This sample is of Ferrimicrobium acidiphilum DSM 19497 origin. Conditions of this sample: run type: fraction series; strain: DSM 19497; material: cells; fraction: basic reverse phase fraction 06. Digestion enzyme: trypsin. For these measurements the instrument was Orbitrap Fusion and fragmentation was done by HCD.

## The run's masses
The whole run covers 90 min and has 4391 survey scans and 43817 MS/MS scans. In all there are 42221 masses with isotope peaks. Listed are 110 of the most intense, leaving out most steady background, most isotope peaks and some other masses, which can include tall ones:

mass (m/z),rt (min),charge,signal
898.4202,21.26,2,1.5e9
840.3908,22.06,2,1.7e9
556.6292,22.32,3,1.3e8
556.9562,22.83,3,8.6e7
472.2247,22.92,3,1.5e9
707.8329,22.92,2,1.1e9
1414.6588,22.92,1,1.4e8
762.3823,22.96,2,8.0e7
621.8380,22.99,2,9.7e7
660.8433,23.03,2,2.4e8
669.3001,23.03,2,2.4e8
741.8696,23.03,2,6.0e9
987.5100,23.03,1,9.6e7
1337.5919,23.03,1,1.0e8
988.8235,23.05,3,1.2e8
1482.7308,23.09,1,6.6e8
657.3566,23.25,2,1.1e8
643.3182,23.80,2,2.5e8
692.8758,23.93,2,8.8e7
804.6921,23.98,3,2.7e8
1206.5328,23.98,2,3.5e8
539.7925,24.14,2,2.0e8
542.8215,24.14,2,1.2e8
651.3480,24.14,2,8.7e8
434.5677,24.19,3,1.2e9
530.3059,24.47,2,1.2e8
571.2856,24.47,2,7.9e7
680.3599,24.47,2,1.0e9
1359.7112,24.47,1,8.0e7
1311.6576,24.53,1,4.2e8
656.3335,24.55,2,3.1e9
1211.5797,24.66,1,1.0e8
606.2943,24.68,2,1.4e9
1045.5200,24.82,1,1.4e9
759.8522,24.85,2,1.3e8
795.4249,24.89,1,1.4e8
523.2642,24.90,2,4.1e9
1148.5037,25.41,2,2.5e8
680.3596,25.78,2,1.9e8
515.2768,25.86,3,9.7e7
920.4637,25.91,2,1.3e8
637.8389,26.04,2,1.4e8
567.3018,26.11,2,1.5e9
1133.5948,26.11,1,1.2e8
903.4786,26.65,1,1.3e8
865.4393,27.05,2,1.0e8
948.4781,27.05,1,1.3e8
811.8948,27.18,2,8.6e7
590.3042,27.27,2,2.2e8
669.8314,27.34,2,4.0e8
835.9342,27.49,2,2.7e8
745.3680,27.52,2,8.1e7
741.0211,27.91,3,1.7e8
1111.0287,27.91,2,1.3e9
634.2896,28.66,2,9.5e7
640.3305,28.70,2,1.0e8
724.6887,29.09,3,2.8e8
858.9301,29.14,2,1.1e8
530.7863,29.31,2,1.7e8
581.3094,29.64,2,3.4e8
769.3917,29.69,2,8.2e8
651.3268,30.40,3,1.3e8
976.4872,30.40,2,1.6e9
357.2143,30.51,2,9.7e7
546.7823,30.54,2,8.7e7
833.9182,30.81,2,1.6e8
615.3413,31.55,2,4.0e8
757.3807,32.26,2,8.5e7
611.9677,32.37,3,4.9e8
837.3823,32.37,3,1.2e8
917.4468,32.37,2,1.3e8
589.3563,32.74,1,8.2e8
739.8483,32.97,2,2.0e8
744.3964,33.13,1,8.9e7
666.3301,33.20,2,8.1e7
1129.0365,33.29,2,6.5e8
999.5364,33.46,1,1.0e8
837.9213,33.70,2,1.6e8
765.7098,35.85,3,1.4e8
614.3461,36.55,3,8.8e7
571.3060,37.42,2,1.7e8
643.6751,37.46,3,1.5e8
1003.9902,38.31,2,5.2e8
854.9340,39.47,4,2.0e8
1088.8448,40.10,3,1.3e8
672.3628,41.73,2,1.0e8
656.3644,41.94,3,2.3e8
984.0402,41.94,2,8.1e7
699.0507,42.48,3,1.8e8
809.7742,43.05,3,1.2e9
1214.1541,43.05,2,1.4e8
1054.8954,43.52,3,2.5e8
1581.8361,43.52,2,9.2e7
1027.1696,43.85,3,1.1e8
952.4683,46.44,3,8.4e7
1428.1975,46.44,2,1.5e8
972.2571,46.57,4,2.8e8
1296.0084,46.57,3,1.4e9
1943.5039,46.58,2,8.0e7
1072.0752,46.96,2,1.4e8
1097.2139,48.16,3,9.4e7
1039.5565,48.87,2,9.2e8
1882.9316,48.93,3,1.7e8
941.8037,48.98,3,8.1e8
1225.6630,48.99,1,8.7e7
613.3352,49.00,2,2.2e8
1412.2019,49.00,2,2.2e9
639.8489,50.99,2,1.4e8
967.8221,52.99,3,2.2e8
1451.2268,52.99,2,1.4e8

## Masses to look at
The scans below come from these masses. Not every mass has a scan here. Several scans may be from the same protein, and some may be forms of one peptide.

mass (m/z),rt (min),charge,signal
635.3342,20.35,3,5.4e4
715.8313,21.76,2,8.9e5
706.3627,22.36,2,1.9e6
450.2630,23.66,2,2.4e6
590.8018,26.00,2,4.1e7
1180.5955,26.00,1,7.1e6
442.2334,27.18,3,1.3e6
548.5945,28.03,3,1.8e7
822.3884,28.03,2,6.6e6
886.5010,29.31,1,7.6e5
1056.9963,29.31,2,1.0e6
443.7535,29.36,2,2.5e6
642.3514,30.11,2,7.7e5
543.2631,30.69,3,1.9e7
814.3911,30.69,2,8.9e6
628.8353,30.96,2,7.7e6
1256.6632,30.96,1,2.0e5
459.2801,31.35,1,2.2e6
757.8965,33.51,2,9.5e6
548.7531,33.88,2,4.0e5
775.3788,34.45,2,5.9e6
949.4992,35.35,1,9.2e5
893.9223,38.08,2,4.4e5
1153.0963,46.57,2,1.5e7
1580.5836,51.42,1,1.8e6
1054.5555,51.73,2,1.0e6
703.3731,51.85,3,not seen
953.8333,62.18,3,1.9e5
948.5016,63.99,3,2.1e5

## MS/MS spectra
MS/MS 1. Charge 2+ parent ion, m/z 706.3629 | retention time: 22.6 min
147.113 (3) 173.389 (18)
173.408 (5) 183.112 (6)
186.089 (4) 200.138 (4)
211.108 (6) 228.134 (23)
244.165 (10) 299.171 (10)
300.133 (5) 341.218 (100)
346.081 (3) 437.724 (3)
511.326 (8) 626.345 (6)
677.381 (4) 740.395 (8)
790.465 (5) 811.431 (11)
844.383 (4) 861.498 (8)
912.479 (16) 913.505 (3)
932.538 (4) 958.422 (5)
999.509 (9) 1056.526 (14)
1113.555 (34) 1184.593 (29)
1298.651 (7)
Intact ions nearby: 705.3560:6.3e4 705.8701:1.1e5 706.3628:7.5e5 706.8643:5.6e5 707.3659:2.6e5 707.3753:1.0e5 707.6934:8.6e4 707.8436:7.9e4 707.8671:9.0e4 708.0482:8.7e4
Peptide candidates:
- INAGGSTANN(deam)GIPPK (confidence 95%)
Matched peaks:
147.113: y1
186.089: int NA
200.138: a2
211.108: b2-NH3
228.134: b2
244.165: y2
299.171: b3
300.133: int NAGG
341.218: y3
511.326: y5
626.345: y6
740.395: y7
811.431: y8
912.479: y9
958.422: b11
999.509: y10
1056.526: y11
1113.555: y12
1184.593: y13

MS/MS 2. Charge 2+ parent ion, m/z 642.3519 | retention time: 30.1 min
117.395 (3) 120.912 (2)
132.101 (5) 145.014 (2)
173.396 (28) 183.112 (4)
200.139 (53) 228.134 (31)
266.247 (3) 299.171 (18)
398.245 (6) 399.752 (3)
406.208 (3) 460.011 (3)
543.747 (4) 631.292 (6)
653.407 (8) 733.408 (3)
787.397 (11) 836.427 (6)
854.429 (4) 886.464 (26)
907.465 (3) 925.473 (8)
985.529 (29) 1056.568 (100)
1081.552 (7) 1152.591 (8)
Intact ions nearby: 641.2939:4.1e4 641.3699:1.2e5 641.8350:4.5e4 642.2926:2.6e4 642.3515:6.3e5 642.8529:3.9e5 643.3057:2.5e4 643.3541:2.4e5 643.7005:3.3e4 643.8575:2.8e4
Peptide candidates:
- NIAVVRPDESAL (confidence 99%)
Matched peaks:
132.101: y1
200.139: a2
228.134: b2
299.171: b3
398.245: b4
631.292: y6
653.407: b6
787.397: y7
886.464: y8
985.529: y9
1056.568: y10
1081.552: b10
1152.591: b11

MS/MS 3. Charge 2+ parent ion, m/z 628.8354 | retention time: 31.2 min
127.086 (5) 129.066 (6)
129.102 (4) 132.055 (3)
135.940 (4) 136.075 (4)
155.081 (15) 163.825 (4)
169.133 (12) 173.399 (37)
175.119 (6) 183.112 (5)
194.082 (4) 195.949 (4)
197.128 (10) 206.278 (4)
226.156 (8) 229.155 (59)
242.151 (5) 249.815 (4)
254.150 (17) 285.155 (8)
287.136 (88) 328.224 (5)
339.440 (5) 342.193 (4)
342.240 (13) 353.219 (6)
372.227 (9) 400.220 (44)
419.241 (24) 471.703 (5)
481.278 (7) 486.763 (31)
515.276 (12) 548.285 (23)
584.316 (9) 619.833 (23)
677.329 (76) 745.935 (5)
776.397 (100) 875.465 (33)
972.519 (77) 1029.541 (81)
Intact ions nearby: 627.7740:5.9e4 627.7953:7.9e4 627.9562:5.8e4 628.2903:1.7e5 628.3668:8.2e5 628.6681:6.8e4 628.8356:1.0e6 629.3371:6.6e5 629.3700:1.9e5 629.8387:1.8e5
Peptide candidates:
- AGVGPVVEEPFR (confidence 99%)
Matched peaks:
127.086: int GP-CO
129.066: b2
155.081: int GP
169.133: int PV-CO
175.119: y1
197.128: int PV
254.150: int VGP
285.155: b4
353.219: int VGPV
419.241: y3
481.278: b6
486.763: y8++
515.276: y9++
548.285: y4
584.316: y11-H2O++
619.833: p-H2O++
677.329: y5
776.397: y6
875.465: y7
972.519: y8
1029.541: y9

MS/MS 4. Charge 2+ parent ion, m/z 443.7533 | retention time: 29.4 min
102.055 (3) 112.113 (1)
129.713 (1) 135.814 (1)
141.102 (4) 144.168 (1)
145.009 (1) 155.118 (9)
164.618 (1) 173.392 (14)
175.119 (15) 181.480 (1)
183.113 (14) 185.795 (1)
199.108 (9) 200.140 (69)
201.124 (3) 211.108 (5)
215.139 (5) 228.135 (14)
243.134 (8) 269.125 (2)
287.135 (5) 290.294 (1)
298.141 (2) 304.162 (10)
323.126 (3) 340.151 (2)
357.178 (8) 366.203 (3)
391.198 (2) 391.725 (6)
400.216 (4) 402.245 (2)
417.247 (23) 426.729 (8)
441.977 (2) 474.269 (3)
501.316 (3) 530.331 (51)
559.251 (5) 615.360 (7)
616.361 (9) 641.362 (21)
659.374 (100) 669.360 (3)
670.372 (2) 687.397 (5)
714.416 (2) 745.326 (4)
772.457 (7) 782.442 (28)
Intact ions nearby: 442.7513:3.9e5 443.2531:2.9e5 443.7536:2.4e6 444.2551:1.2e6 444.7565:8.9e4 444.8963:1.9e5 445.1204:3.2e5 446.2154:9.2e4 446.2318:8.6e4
Peptide candidates:
- NLELLER (confidence 99%)
Matched peaks:
102.055: E immonium
175.119: y1
200.140: a2
211.108: b2-NH3
215.139: int LE-CO
228.135: b2
243.134: int LE
287.135: y2-NH3
304.162: y2
340.151: b3-NH3
357.178: b3
400.216: y3-NH3
417.247: y3
530.331: y4
641.362: y5-H2O
659.374: y5
772.457: y6

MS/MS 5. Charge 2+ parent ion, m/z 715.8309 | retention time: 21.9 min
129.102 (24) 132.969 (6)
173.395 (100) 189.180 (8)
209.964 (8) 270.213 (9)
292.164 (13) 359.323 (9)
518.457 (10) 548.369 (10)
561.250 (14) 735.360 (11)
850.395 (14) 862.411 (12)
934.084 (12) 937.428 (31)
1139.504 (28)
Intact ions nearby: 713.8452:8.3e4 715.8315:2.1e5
Peptide candidates: no confident match

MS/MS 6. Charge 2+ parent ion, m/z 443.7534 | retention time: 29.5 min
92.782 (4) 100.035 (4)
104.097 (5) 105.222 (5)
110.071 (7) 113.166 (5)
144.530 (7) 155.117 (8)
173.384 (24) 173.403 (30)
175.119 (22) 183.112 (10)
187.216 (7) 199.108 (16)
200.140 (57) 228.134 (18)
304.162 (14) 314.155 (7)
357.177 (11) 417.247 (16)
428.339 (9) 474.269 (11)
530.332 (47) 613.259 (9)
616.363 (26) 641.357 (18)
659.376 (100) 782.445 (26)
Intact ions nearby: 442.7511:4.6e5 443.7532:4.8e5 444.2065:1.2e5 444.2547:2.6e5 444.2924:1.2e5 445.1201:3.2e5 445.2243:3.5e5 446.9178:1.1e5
Same precursor as scan 4 and at about the same time. Recurring here: scan 4's b2, b3, y1, y2, y3, y4 and y5.
Peptide candidates:
- NLELLER (confidence 99%)
Matched peaks:
175.119: y1
200.140: a2
228.134: b2
304.162: y2
357.177: b3
417.247: y3
530.332: y4
641.357: y5-H2O
659.376: y5

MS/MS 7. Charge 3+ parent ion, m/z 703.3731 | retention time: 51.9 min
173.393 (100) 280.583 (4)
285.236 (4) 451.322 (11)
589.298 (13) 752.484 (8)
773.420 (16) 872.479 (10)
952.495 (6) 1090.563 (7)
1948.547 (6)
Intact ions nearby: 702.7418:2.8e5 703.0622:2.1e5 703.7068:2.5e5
Peptide candidates:
- NTQISTFLLSMVALDAVER (confidence 60%)
Matched peaks:
589.298: y5
773.420: y7
872.479: y8
1090.563: y10

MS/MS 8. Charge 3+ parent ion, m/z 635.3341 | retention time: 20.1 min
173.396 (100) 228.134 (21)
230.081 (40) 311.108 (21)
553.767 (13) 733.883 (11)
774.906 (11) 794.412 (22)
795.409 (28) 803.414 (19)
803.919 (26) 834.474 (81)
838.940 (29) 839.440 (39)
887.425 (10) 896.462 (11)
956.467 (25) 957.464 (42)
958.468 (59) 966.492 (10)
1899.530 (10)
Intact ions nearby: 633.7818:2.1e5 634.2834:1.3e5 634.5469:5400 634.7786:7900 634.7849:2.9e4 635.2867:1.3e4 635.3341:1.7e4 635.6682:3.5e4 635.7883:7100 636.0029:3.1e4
Peptide candidates:
- INAGGSTANNGIPPKTTYK (confidence 60%)
Matched peaks:
228.134: b2
774.906: y15++
794.412: y16-H2O++
803.414: y16++
803.919: y16++ iso1
834.474: y7
838.940: y17++
839.440: y17++ iso1

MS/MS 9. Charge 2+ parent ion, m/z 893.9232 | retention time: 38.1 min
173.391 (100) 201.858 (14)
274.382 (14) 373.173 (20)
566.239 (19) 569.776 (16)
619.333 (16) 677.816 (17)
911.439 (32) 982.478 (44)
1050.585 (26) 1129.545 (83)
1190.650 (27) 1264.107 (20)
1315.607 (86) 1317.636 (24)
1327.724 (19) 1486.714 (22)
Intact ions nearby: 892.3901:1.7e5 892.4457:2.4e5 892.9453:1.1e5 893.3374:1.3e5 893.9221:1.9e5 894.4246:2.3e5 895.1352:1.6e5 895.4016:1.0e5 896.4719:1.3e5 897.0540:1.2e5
Peptide candidates:
- VDSGIDAFAYETLEEK (confidence 90%)
Matched peaks:
373.173: int DSGI
619.333: y5
911.439: y7
982.478: y8
1129.545: y9
1315.607: y11

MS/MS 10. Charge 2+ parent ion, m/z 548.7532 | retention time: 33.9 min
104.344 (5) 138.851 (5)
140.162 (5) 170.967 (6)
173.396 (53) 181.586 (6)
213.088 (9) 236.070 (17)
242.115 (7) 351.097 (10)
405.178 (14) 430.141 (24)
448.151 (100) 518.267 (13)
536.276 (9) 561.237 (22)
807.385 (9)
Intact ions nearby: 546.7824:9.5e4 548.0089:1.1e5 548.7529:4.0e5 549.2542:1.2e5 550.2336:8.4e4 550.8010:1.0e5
Peptide candidates:
- TASYLLPDGC(cam) (confidence 90%)
Matched peaks:
213.088: int PD
236.070: y2
242.115: b3-H2O
351.097: y3
405.178: b4-H2O
430.141: y4-H2O
448.151: y4
518.267: b5-H2O
536.276: b5
561.237: y5

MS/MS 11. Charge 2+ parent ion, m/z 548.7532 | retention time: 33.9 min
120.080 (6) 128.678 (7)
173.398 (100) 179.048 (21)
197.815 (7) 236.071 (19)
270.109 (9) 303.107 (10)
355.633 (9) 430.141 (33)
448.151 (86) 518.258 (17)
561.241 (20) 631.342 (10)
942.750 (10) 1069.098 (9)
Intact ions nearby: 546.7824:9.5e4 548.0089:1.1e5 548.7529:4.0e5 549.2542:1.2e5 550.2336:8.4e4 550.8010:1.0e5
Same precursor as scan 10 and at about the same time. Recurring here: that scan's y2, y4 and y5.
Peptide candidates:
- TASYLLPDGC(cam) (confidence 90%)
Matched peaks:
179.048: y1
236.071: y2
270.109: int PDG
430.141: y4-H2O
448.151: y4
518.258: b5-H2O
561.241: y5
631.342: b6-H2O

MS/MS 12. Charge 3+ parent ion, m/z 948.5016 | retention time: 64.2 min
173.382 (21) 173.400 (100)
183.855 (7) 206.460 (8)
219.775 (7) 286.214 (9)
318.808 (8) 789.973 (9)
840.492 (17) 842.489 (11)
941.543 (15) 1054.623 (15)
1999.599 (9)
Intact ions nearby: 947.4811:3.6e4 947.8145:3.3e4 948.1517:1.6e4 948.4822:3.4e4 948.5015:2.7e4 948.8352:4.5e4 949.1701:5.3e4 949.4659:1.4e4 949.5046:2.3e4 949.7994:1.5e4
Peptide candidates:
- EAMVAADVDSIVATMATLLTPVDVAAIR (confidence 60%)
Matched peaks:
840.492: y8
941.543: y9
1054.623: y10

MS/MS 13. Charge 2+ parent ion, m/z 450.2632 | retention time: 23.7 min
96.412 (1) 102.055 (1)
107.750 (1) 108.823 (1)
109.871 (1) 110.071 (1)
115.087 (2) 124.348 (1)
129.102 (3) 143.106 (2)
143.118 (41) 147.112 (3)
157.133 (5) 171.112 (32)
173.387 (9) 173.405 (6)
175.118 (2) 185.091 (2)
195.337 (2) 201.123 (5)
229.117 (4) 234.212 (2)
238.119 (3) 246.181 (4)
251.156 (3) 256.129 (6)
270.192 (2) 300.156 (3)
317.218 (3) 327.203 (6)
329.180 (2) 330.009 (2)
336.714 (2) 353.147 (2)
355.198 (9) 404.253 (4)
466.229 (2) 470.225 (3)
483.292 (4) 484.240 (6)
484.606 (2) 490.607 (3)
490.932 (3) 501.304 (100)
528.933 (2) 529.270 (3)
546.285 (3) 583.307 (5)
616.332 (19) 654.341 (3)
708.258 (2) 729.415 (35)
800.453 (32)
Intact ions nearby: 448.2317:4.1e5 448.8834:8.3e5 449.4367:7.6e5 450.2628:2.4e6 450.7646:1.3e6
Peptide candidates:
- VALDPSAVK (confidence 99%)
Matched peaks:
129.102: y1-H2O
143.118: a2
147.112: y1
171.112: b2
185.091: int PS
201.123: int LD-CO
229.117: int LD
238.119: int PSA-H2O
246.181: y2
251.156: y5++
256.129: int PSA
300.156: y6-NH3++
317.218: y3
355.198: int PSAV
404.253: y4
483.292: y5-H2O
501.304: y5
583.307: b6
616.332: y6
654.341: b7
729.415: y7
800.453: y8

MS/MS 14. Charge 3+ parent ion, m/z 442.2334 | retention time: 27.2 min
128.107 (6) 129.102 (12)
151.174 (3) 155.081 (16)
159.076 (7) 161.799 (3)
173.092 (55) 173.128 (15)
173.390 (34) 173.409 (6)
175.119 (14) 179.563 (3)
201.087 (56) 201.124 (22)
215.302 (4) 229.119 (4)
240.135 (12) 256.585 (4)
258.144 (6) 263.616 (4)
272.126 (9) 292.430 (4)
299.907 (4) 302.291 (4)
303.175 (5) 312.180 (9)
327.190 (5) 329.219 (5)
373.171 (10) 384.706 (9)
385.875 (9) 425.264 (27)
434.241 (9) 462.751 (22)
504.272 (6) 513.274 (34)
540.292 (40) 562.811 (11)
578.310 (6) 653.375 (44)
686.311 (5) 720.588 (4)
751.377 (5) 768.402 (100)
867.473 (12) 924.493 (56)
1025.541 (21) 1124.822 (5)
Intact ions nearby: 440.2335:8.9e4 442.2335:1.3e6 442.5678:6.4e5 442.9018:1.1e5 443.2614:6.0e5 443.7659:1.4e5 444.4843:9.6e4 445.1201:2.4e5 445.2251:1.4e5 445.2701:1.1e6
Peptide candidates:
- AEVTGVDIDLHR (confidence 99%)
Matched peaks:
159.076: int TG
173.092: a2
173.128: int VT-CO
175.119: y1
201.087: b2
201.124: int VT
229.119: int EV
240.135: int VTG-H2O
258.144: int VTG
272.126: int GVD
312.180: y2
327.190: y5++
373.171: int TGVD
384.706: y6++
425.264: y3
434.241: y7++
462.751: y8++
504.272: y9-H2O++
513.274: y9++
540.292: y4
562.811: y10++
653.375: y5
751.377: y6-NH3
768.402: y6
867.473: y7
924.493: y8
1025.541: y9

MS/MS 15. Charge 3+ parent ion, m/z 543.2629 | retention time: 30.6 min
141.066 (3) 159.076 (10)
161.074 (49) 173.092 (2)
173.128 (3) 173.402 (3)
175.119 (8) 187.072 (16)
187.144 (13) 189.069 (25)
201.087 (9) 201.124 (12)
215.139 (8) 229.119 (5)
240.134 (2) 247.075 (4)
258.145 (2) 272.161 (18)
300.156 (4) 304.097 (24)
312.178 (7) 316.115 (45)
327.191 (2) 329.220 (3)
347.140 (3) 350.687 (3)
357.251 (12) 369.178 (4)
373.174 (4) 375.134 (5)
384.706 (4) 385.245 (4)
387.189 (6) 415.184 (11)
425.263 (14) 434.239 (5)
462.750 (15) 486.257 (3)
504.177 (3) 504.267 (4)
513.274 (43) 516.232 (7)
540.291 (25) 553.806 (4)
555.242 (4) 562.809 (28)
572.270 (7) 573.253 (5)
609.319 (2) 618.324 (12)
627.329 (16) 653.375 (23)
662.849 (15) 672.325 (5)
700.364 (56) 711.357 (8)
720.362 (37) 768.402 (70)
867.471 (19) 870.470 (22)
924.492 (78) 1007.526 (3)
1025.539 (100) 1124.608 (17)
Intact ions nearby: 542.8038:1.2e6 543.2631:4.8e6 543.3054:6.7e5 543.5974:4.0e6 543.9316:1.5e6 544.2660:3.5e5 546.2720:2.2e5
Relative to scan 14, the neutral mass is about 303.09 Da heavier. Shared peaks include scan 14's y6++, y7, y7++, y8, y8++, y9, y9++ and y10++. Shifted by that mass: scan 14's b2 to 504.177 (b5 here).
Peptide candidates:
- GMDAEVTGVDIDLHR (confidence 99%)
Matched peaks:
141.066: int TG-H2O
159.076: int TG
161.074: a2
173.092: int AE-CO
173.128: int VT-CO
175.119: y1
187.072: int DA
189.069: b2
201.087: int AE
201.124: int VT
229.119: int EV
240.134: int VTG-H2O
247.075: int MD
258.145: int VTG
300.156: int AEV
304.097: b3
312.178: y2
316.115: int DAE
327.191: y5++
347.140: a4
373.174: int TGVD
375.134: b4
384.706: y6++
387.189: int EVTG
415.184: int DAEV
425.263: y3
434.239: y7++
462.750: y8++
504.177: b5
504.267: y9-H2O++
513.274: y9++
540.291: y4
553.806: y10-H2O++
562.809: y10++
618.324: y11-H2O++
627.329: y11++
653.375: y5
662.849: y12++
711.357: y13-H2O++
720.362: y13++
768.402: y6
867.471: y7
924.492: y8
1007.526: y9-H2O
1025.539: y9
1124.608: y10
Another precursor seems to contribute: TLGIPADELR (2+, m/z 542.80): b2 215.139, b3 272.161, b4 385.245, y6 700.364, y8 870.470

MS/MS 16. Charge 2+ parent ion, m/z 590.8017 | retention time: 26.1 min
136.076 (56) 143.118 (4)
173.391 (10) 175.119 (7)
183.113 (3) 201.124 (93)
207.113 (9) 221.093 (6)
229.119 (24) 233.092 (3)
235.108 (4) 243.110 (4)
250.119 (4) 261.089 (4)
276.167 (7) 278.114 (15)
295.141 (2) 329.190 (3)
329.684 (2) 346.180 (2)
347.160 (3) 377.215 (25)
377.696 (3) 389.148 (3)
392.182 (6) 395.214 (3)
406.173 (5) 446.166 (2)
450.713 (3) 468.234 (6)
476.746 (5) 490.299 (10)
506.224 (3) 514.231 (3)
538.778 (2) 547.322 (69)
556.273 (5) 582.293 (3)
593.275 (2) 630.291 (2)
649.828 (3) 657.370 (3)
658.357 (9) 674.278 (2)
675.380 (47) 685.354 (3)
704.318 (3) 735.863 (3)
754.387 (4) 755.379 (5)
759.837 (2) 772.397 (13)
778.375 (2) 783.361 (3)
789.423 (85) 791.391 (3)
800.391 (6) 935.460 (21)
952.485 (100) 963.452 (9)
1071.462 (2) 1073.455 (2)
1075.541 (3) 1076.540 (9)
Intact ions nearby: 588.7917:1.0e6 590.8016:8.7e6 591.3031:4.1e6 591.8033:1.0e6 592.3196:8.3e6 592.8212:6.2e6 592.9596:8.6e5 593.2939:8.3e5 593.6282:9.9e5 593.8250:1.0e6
Peptide candidates:
- DIYNQGLTTR (confidence 99%)
Matched peaks:
136.076: Y immonium
175.119: y1
201.124: a2
229.119: b2
243.110: int NQ
250.119: int YN-CO
276.167: y2
278.114: int YN
329.190: y6-H2O++
329.684: y6-NH3++
377.215: y3
392.182: b3
395.214: y7++
406.173: int YNQ
468.234: y8-NH3++
476.746: y8++
490.299: y4
506.224: b4
547.322: y5
582.293: p-NH3++
657.370: y6-H2O
658.357: y6-NH3
674.278: b6-NH3
675.380: y6
772.397: y7-NH3
789.423: y7
935.460: y8-NH3
952.485: y8

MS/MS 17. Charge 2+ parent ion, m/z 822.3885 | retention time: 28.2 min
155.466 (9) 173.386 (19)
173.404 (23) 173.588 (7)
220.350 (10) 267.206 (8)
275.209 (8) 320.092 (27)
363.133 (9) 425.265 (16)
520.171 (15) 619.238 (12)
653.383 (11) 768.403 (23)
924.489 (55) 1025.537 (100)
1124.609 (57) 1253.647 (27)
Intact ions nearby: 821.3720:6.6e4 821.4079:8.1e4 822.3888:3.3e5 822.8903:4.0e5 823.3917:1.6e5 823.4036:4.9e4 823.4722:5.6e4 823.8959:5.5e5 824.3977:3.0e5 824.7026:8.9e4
Compared with scan 15, the neutral mass is about 16.00 Da heavier. Recurring here: that scan's y3, y5, y6, y8, y9 and y10. Moved by the same mass: scan 15's b3 to 320.092, b5 to 520.171.
Peptide candidates:
- GM(ox)DAEVTGVDIDLHR (confidence 99%)
Matched peaks:
320.092: b3
425.265: y3
520.171: b5
619.238: b6
653.383: y5
768.403: y6
924.489: y8
1025.537: y9
1124.609: y10
1253.647: y11

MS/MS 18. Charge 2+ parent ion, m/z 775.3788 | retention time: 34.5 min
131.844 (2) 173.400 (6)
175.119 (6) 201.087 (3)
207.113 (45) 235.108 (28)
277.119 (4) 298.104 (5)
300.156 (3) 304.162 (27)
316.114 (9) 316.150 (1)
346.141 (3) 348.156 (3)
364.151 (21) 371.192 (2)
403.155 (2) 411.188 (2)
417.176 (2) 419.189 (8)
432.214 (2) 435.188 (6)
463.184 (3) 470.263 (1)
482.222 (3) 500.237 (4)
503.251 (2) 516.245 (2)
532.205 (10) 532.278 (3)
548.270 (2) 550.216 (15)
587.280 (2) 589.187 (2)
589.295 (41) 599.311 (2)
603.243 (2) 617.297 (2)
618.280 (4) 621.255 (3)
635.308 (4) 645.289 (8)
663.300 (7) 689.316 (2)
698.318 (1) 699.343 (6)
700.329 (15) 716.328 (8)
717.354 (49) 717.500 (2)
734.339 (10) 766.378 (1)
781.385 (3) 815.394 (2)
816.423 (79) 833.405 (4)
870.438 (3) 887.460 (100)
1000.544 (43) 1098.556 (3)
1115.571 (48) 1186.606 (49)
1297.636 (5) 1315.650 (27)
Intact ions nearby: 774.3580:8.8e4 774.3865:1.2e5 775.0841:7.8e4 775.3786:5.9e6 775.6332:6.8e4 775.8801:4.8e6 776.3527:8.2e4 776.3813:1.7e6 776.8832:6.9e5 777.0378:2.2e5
Peptide candidates:
- SFEADLAVQGLDER (confidence 99%)
Matched peaks:
175.119: y1
201.087: int EA
207.113: a2
235.108: b2
277.119: int FE
298.104: int EAD-H2O
300.156: int ADL
304.162: y2
316.114: int EAD
346.141: b3-H2O
348.156: int FEA
364.151: b3
371.192: int ADLA
417.176: b4-H2O
419.189: y3
435.188: b4
463.184: int FEAD
532.205: b5-H2O
532.278: y4
550.216: b5
589.295: y5
635.308: a6
645.289: b6-H2O
663.300: b6
699.343: y6-H2O
700.329: y6-NH3
716.328: b7-H2O
717.354: y6
734.339: b7
766.378: p-H2O++
815.394: b8-H2O
816.423: y7
833.405: b8
870.438: y8-NH3
887.460: y8
1000.544: y9
1115.571: y10
1186.606: y11
1297.636: y12-H2O
1315.650: y12

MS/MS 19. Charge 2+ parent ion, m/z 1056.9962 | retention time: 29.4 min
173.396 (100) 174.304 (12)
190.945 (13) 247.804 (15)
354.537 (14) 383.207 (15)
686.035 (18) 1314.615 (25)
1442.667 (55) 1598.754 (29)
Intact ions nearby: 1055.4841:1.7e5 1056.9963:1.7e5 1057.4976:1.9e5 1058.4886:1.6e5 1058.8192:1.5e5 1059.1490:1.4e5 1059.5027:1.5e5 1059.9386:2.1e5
Peptide candidates:
- VETNAGVGAGFSNADYEGVGAK (confidence 60%)
Matched peaks:
1314.615: y13
1442.667: y15
1598.754: y17

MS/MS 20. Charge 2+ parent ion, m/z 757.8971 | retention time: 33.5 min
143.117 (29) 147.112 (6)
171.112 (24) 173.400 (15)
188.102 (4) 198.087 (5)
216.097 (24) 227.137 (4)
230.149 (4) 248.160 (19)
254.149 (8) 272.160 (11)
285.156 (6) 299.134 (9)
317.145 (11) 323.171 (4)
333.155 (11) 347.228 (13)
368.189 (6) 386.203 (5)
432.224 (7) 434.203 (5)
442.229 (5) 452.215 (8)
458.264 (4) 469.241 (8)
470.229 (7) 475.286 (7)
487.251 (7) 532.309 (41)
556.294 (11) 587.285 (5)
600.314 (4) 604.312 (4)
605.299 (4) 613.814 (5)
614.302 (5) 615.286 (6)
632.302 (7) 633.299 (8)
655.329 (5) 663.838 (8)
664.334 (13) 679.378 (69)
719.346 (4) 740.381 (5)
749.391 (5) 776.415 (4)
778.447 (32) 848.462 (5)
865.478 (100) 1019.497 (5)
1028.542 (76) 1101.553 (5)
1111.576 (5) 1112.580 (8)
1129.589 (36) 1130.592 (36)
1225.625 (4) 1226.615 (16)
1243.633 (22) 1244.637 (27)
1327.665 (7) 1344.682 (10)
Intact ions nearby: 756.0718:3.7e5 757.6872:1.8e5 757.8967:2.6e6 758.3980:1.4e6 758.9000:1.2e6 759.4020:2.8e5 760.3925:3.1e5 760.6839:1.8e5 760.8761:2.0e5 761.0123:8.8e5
Peptide candidates:
- GLTNTYSVFGQVTK (confidence 99%)
Matched peaks:
143.117: a2
147.112: y1
171.112: b2
188.102: int TN-CO
198.087: int TN-H2O
216.097: int TN
230.149: y2-H2O
248.160: y2
254.149: b3-H2O
272.160: b3
285.156: int GQV
299.134: int TNT-H2O
317.145: int TNT
333.155: int FGQ
347.228: y3
368.189: b4-H2O
386.203: b4
432.224: int VFGQ
458.264: y4-NH3
469.241: b5-H2O
470.229: b5-NH3
475.286: y4
487.251: b5
532.309: y5
556.294: y10-H2O++
632.302: b6-H2O
663.838: y12-H2O++
664.334: y12-NH3++
679.378: y6
778.447: y7
865.478: y8
1028.542: y9
1111.576: y10-H2O
1129.589: y10
1130.592: y10 iso1
1225.625: y11-H2O
1226.615: y11-NH3
1243.633: y11
1244.637: y11 iso1
1327.665: y12-NH3
1344.682: y12

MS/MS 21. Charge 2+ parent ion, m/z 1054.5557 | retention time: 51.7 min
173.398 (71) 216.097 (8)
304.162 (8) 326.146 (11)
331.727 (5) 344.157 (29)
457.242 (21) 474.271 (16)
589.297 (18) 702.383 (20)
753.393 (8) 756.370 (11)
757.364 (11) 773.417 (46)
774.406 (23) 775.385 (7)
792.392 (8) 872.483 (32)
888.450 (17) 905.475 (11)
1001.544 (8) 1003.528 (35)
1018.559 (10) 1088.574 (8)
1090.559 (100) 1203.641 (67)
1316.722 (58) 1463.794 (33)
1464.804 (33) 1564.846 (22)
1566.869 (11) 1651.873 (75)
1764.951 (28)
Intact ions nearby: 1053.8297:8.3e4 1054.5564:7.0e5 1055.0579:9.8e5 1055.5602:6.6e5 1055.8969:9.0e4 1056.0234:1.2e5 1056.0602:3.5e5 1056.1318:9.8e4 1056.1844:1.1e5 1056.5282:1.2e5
Peptide candidates:
- NTQISTFLLSMVALDAVER (confidence 99%)
Matched peaks:
216.097: b2
304.162: y2
326.146: b3-H2O
344.157: b3
457.242: b4
474.271: y4
589.297: y5
702.383: y6
773.417: y7
774.406: y14-NH3++
792.392: b7
872.483: y8
888.450: b8-NH3
905.475: b8
1003.528: y9
1018.559: b9
1088.574: b10-NH3
1090.559: y10
1203.641: y11
1316.722: y12
1463.794: y13
1464.804: y13 iso1
1564.846: y14
1651.873: y15
1764.951: y16

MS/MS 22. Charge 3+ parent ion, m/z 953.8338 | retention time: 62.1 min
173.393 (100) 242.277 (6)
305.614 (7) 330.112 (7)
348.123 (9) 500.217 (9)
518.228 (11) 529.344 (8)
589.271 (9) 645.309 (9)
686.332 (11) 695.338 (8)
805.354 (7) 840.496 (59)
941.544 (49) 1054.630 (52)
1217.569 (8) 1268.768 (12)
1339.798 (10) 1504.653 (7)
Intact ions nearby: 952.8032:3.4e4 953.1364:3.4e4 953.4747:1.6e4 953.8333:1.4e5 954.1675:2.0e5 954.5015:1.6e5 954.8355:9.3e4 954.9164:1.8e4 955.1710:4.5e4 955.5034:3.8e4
Peptide candidates:
- EAM(ox)VAADVDSIVATMATLLTPVDVAAIR (confidence 90%)
Matched peaks:
330.112: b3-H2O
348.123: b3
500.217: b5-H2O
518.228: b5
529.344: y5
589.271: b6
840.496: y8
941.544: y9
1054.630: y10
1217.569: b12
1268.768: y12
1339.798: y13

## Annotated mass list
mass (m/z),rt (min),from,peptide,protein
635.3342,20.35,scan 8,INAGGSTANNGIPPKTTYK (uncertain),"cypB, if the peptide is right"
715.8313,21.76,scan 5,unknown,-
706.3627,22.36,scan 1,INAGGSTANN(deam)GIPPK,cypB
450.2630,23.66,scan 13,VALDPSAVK,ald
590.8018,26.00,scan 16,DIYNQGLTTR,Serine proteasec (A0A0D8FY13)
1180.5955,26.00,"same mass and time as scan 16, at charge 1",DIYNQGLTTR,Serine proteasec (A0A0D8FY13)
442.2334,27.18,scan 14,AEVTGVDIDLHR,ald
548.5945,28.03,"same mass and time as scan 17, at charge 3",GM(ox)DAEVTGVDIDLHR,ald
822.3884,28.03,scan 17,GM(ox)DAEVTGVDIDLHR,ald
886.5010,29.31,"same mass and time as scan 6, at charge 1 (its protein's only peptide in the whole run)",NLELLER,Polymerase/histidinol phosphatase N-terminal domain-containing protein (A0A0D8FYB4) (rests on one peptide)
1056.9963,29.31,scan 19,VETNAGVGAGFSNADYEGVGAK (uncertain),"ald, if the peptide is right"
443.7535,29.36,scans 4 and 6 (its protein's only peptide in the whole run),NLELLER,Polymerase/histidinol phosphatase N-terminal domain-containing protein (A0A0D8FYB4) (rests on one peptide)
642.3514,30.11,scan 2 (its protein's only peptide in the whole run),NIAVVRPDESAL,corC (rests on one peptide)
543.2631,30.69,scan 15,GMDAEVTGVDIDLHR,ald
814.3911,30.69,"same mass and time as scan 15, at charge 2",GMDAEVTGVDIDLHR,ald
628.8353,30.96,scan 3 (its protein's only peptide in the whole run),AGVGPVVEEPFR,hemE (rests on one peptide)
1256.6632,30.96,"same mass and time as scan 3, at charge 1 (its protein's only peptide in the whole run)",AGVGPVVEEPFR,hemE (rests on one peptide)
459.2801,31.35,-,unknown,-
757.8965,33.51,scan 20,GLTNTYSVFGQVTK,cypB
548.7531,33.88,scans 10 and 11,TASYLLPDGC(cam),cypB
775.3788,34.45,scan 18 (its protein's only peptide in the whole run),SFEADLAVQGLDER,pdxT (rests on one peptide)
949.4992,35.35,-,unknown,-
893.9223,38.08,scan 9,VDSGIDAFAYETLEEK,ald
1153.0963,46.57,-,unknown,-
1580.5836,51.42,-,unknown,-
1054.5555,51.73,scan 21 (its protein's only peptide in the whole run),NTQISTFLLSMVALDAVER,baeC (rests on one peptide)
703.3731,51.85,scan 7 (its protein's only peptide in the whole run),NTQISTFLLSMVALDAVER (uncertain),"baeC, if the peptide is right (rests on one peptide)"
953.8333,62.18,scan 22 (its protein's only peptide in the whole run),EAM(ox)VAADVDSIVATMATLLTPVDVAAIR,rutD2 (rests on one peptide)
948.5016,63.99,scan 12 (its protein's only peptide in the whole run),EAMVAADVDSIVATMATLLTPVDVAAIR (uncertain),"rutD2, if the peptide is right (rests on one peptide)"

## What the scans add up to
- Scans 1, 10, 11 and 20: 3 peptides of Peptidyl-prolyl cis-trans isomerase (cypB, A0A0D8FTG1). These scans cover residues 71-80, 215-228 and 236-250 of its 264 residues. Scan 8 may belong here too.
- Scans 9, 13, 14, 15 and 17: 4 peptides of Alanine dehydrogenase 1 (ald, A0A0D8FYF4). These scans cover residues 18-26, 109-124 and 186-200 of its 351 residues. Scan 19 may belong here too.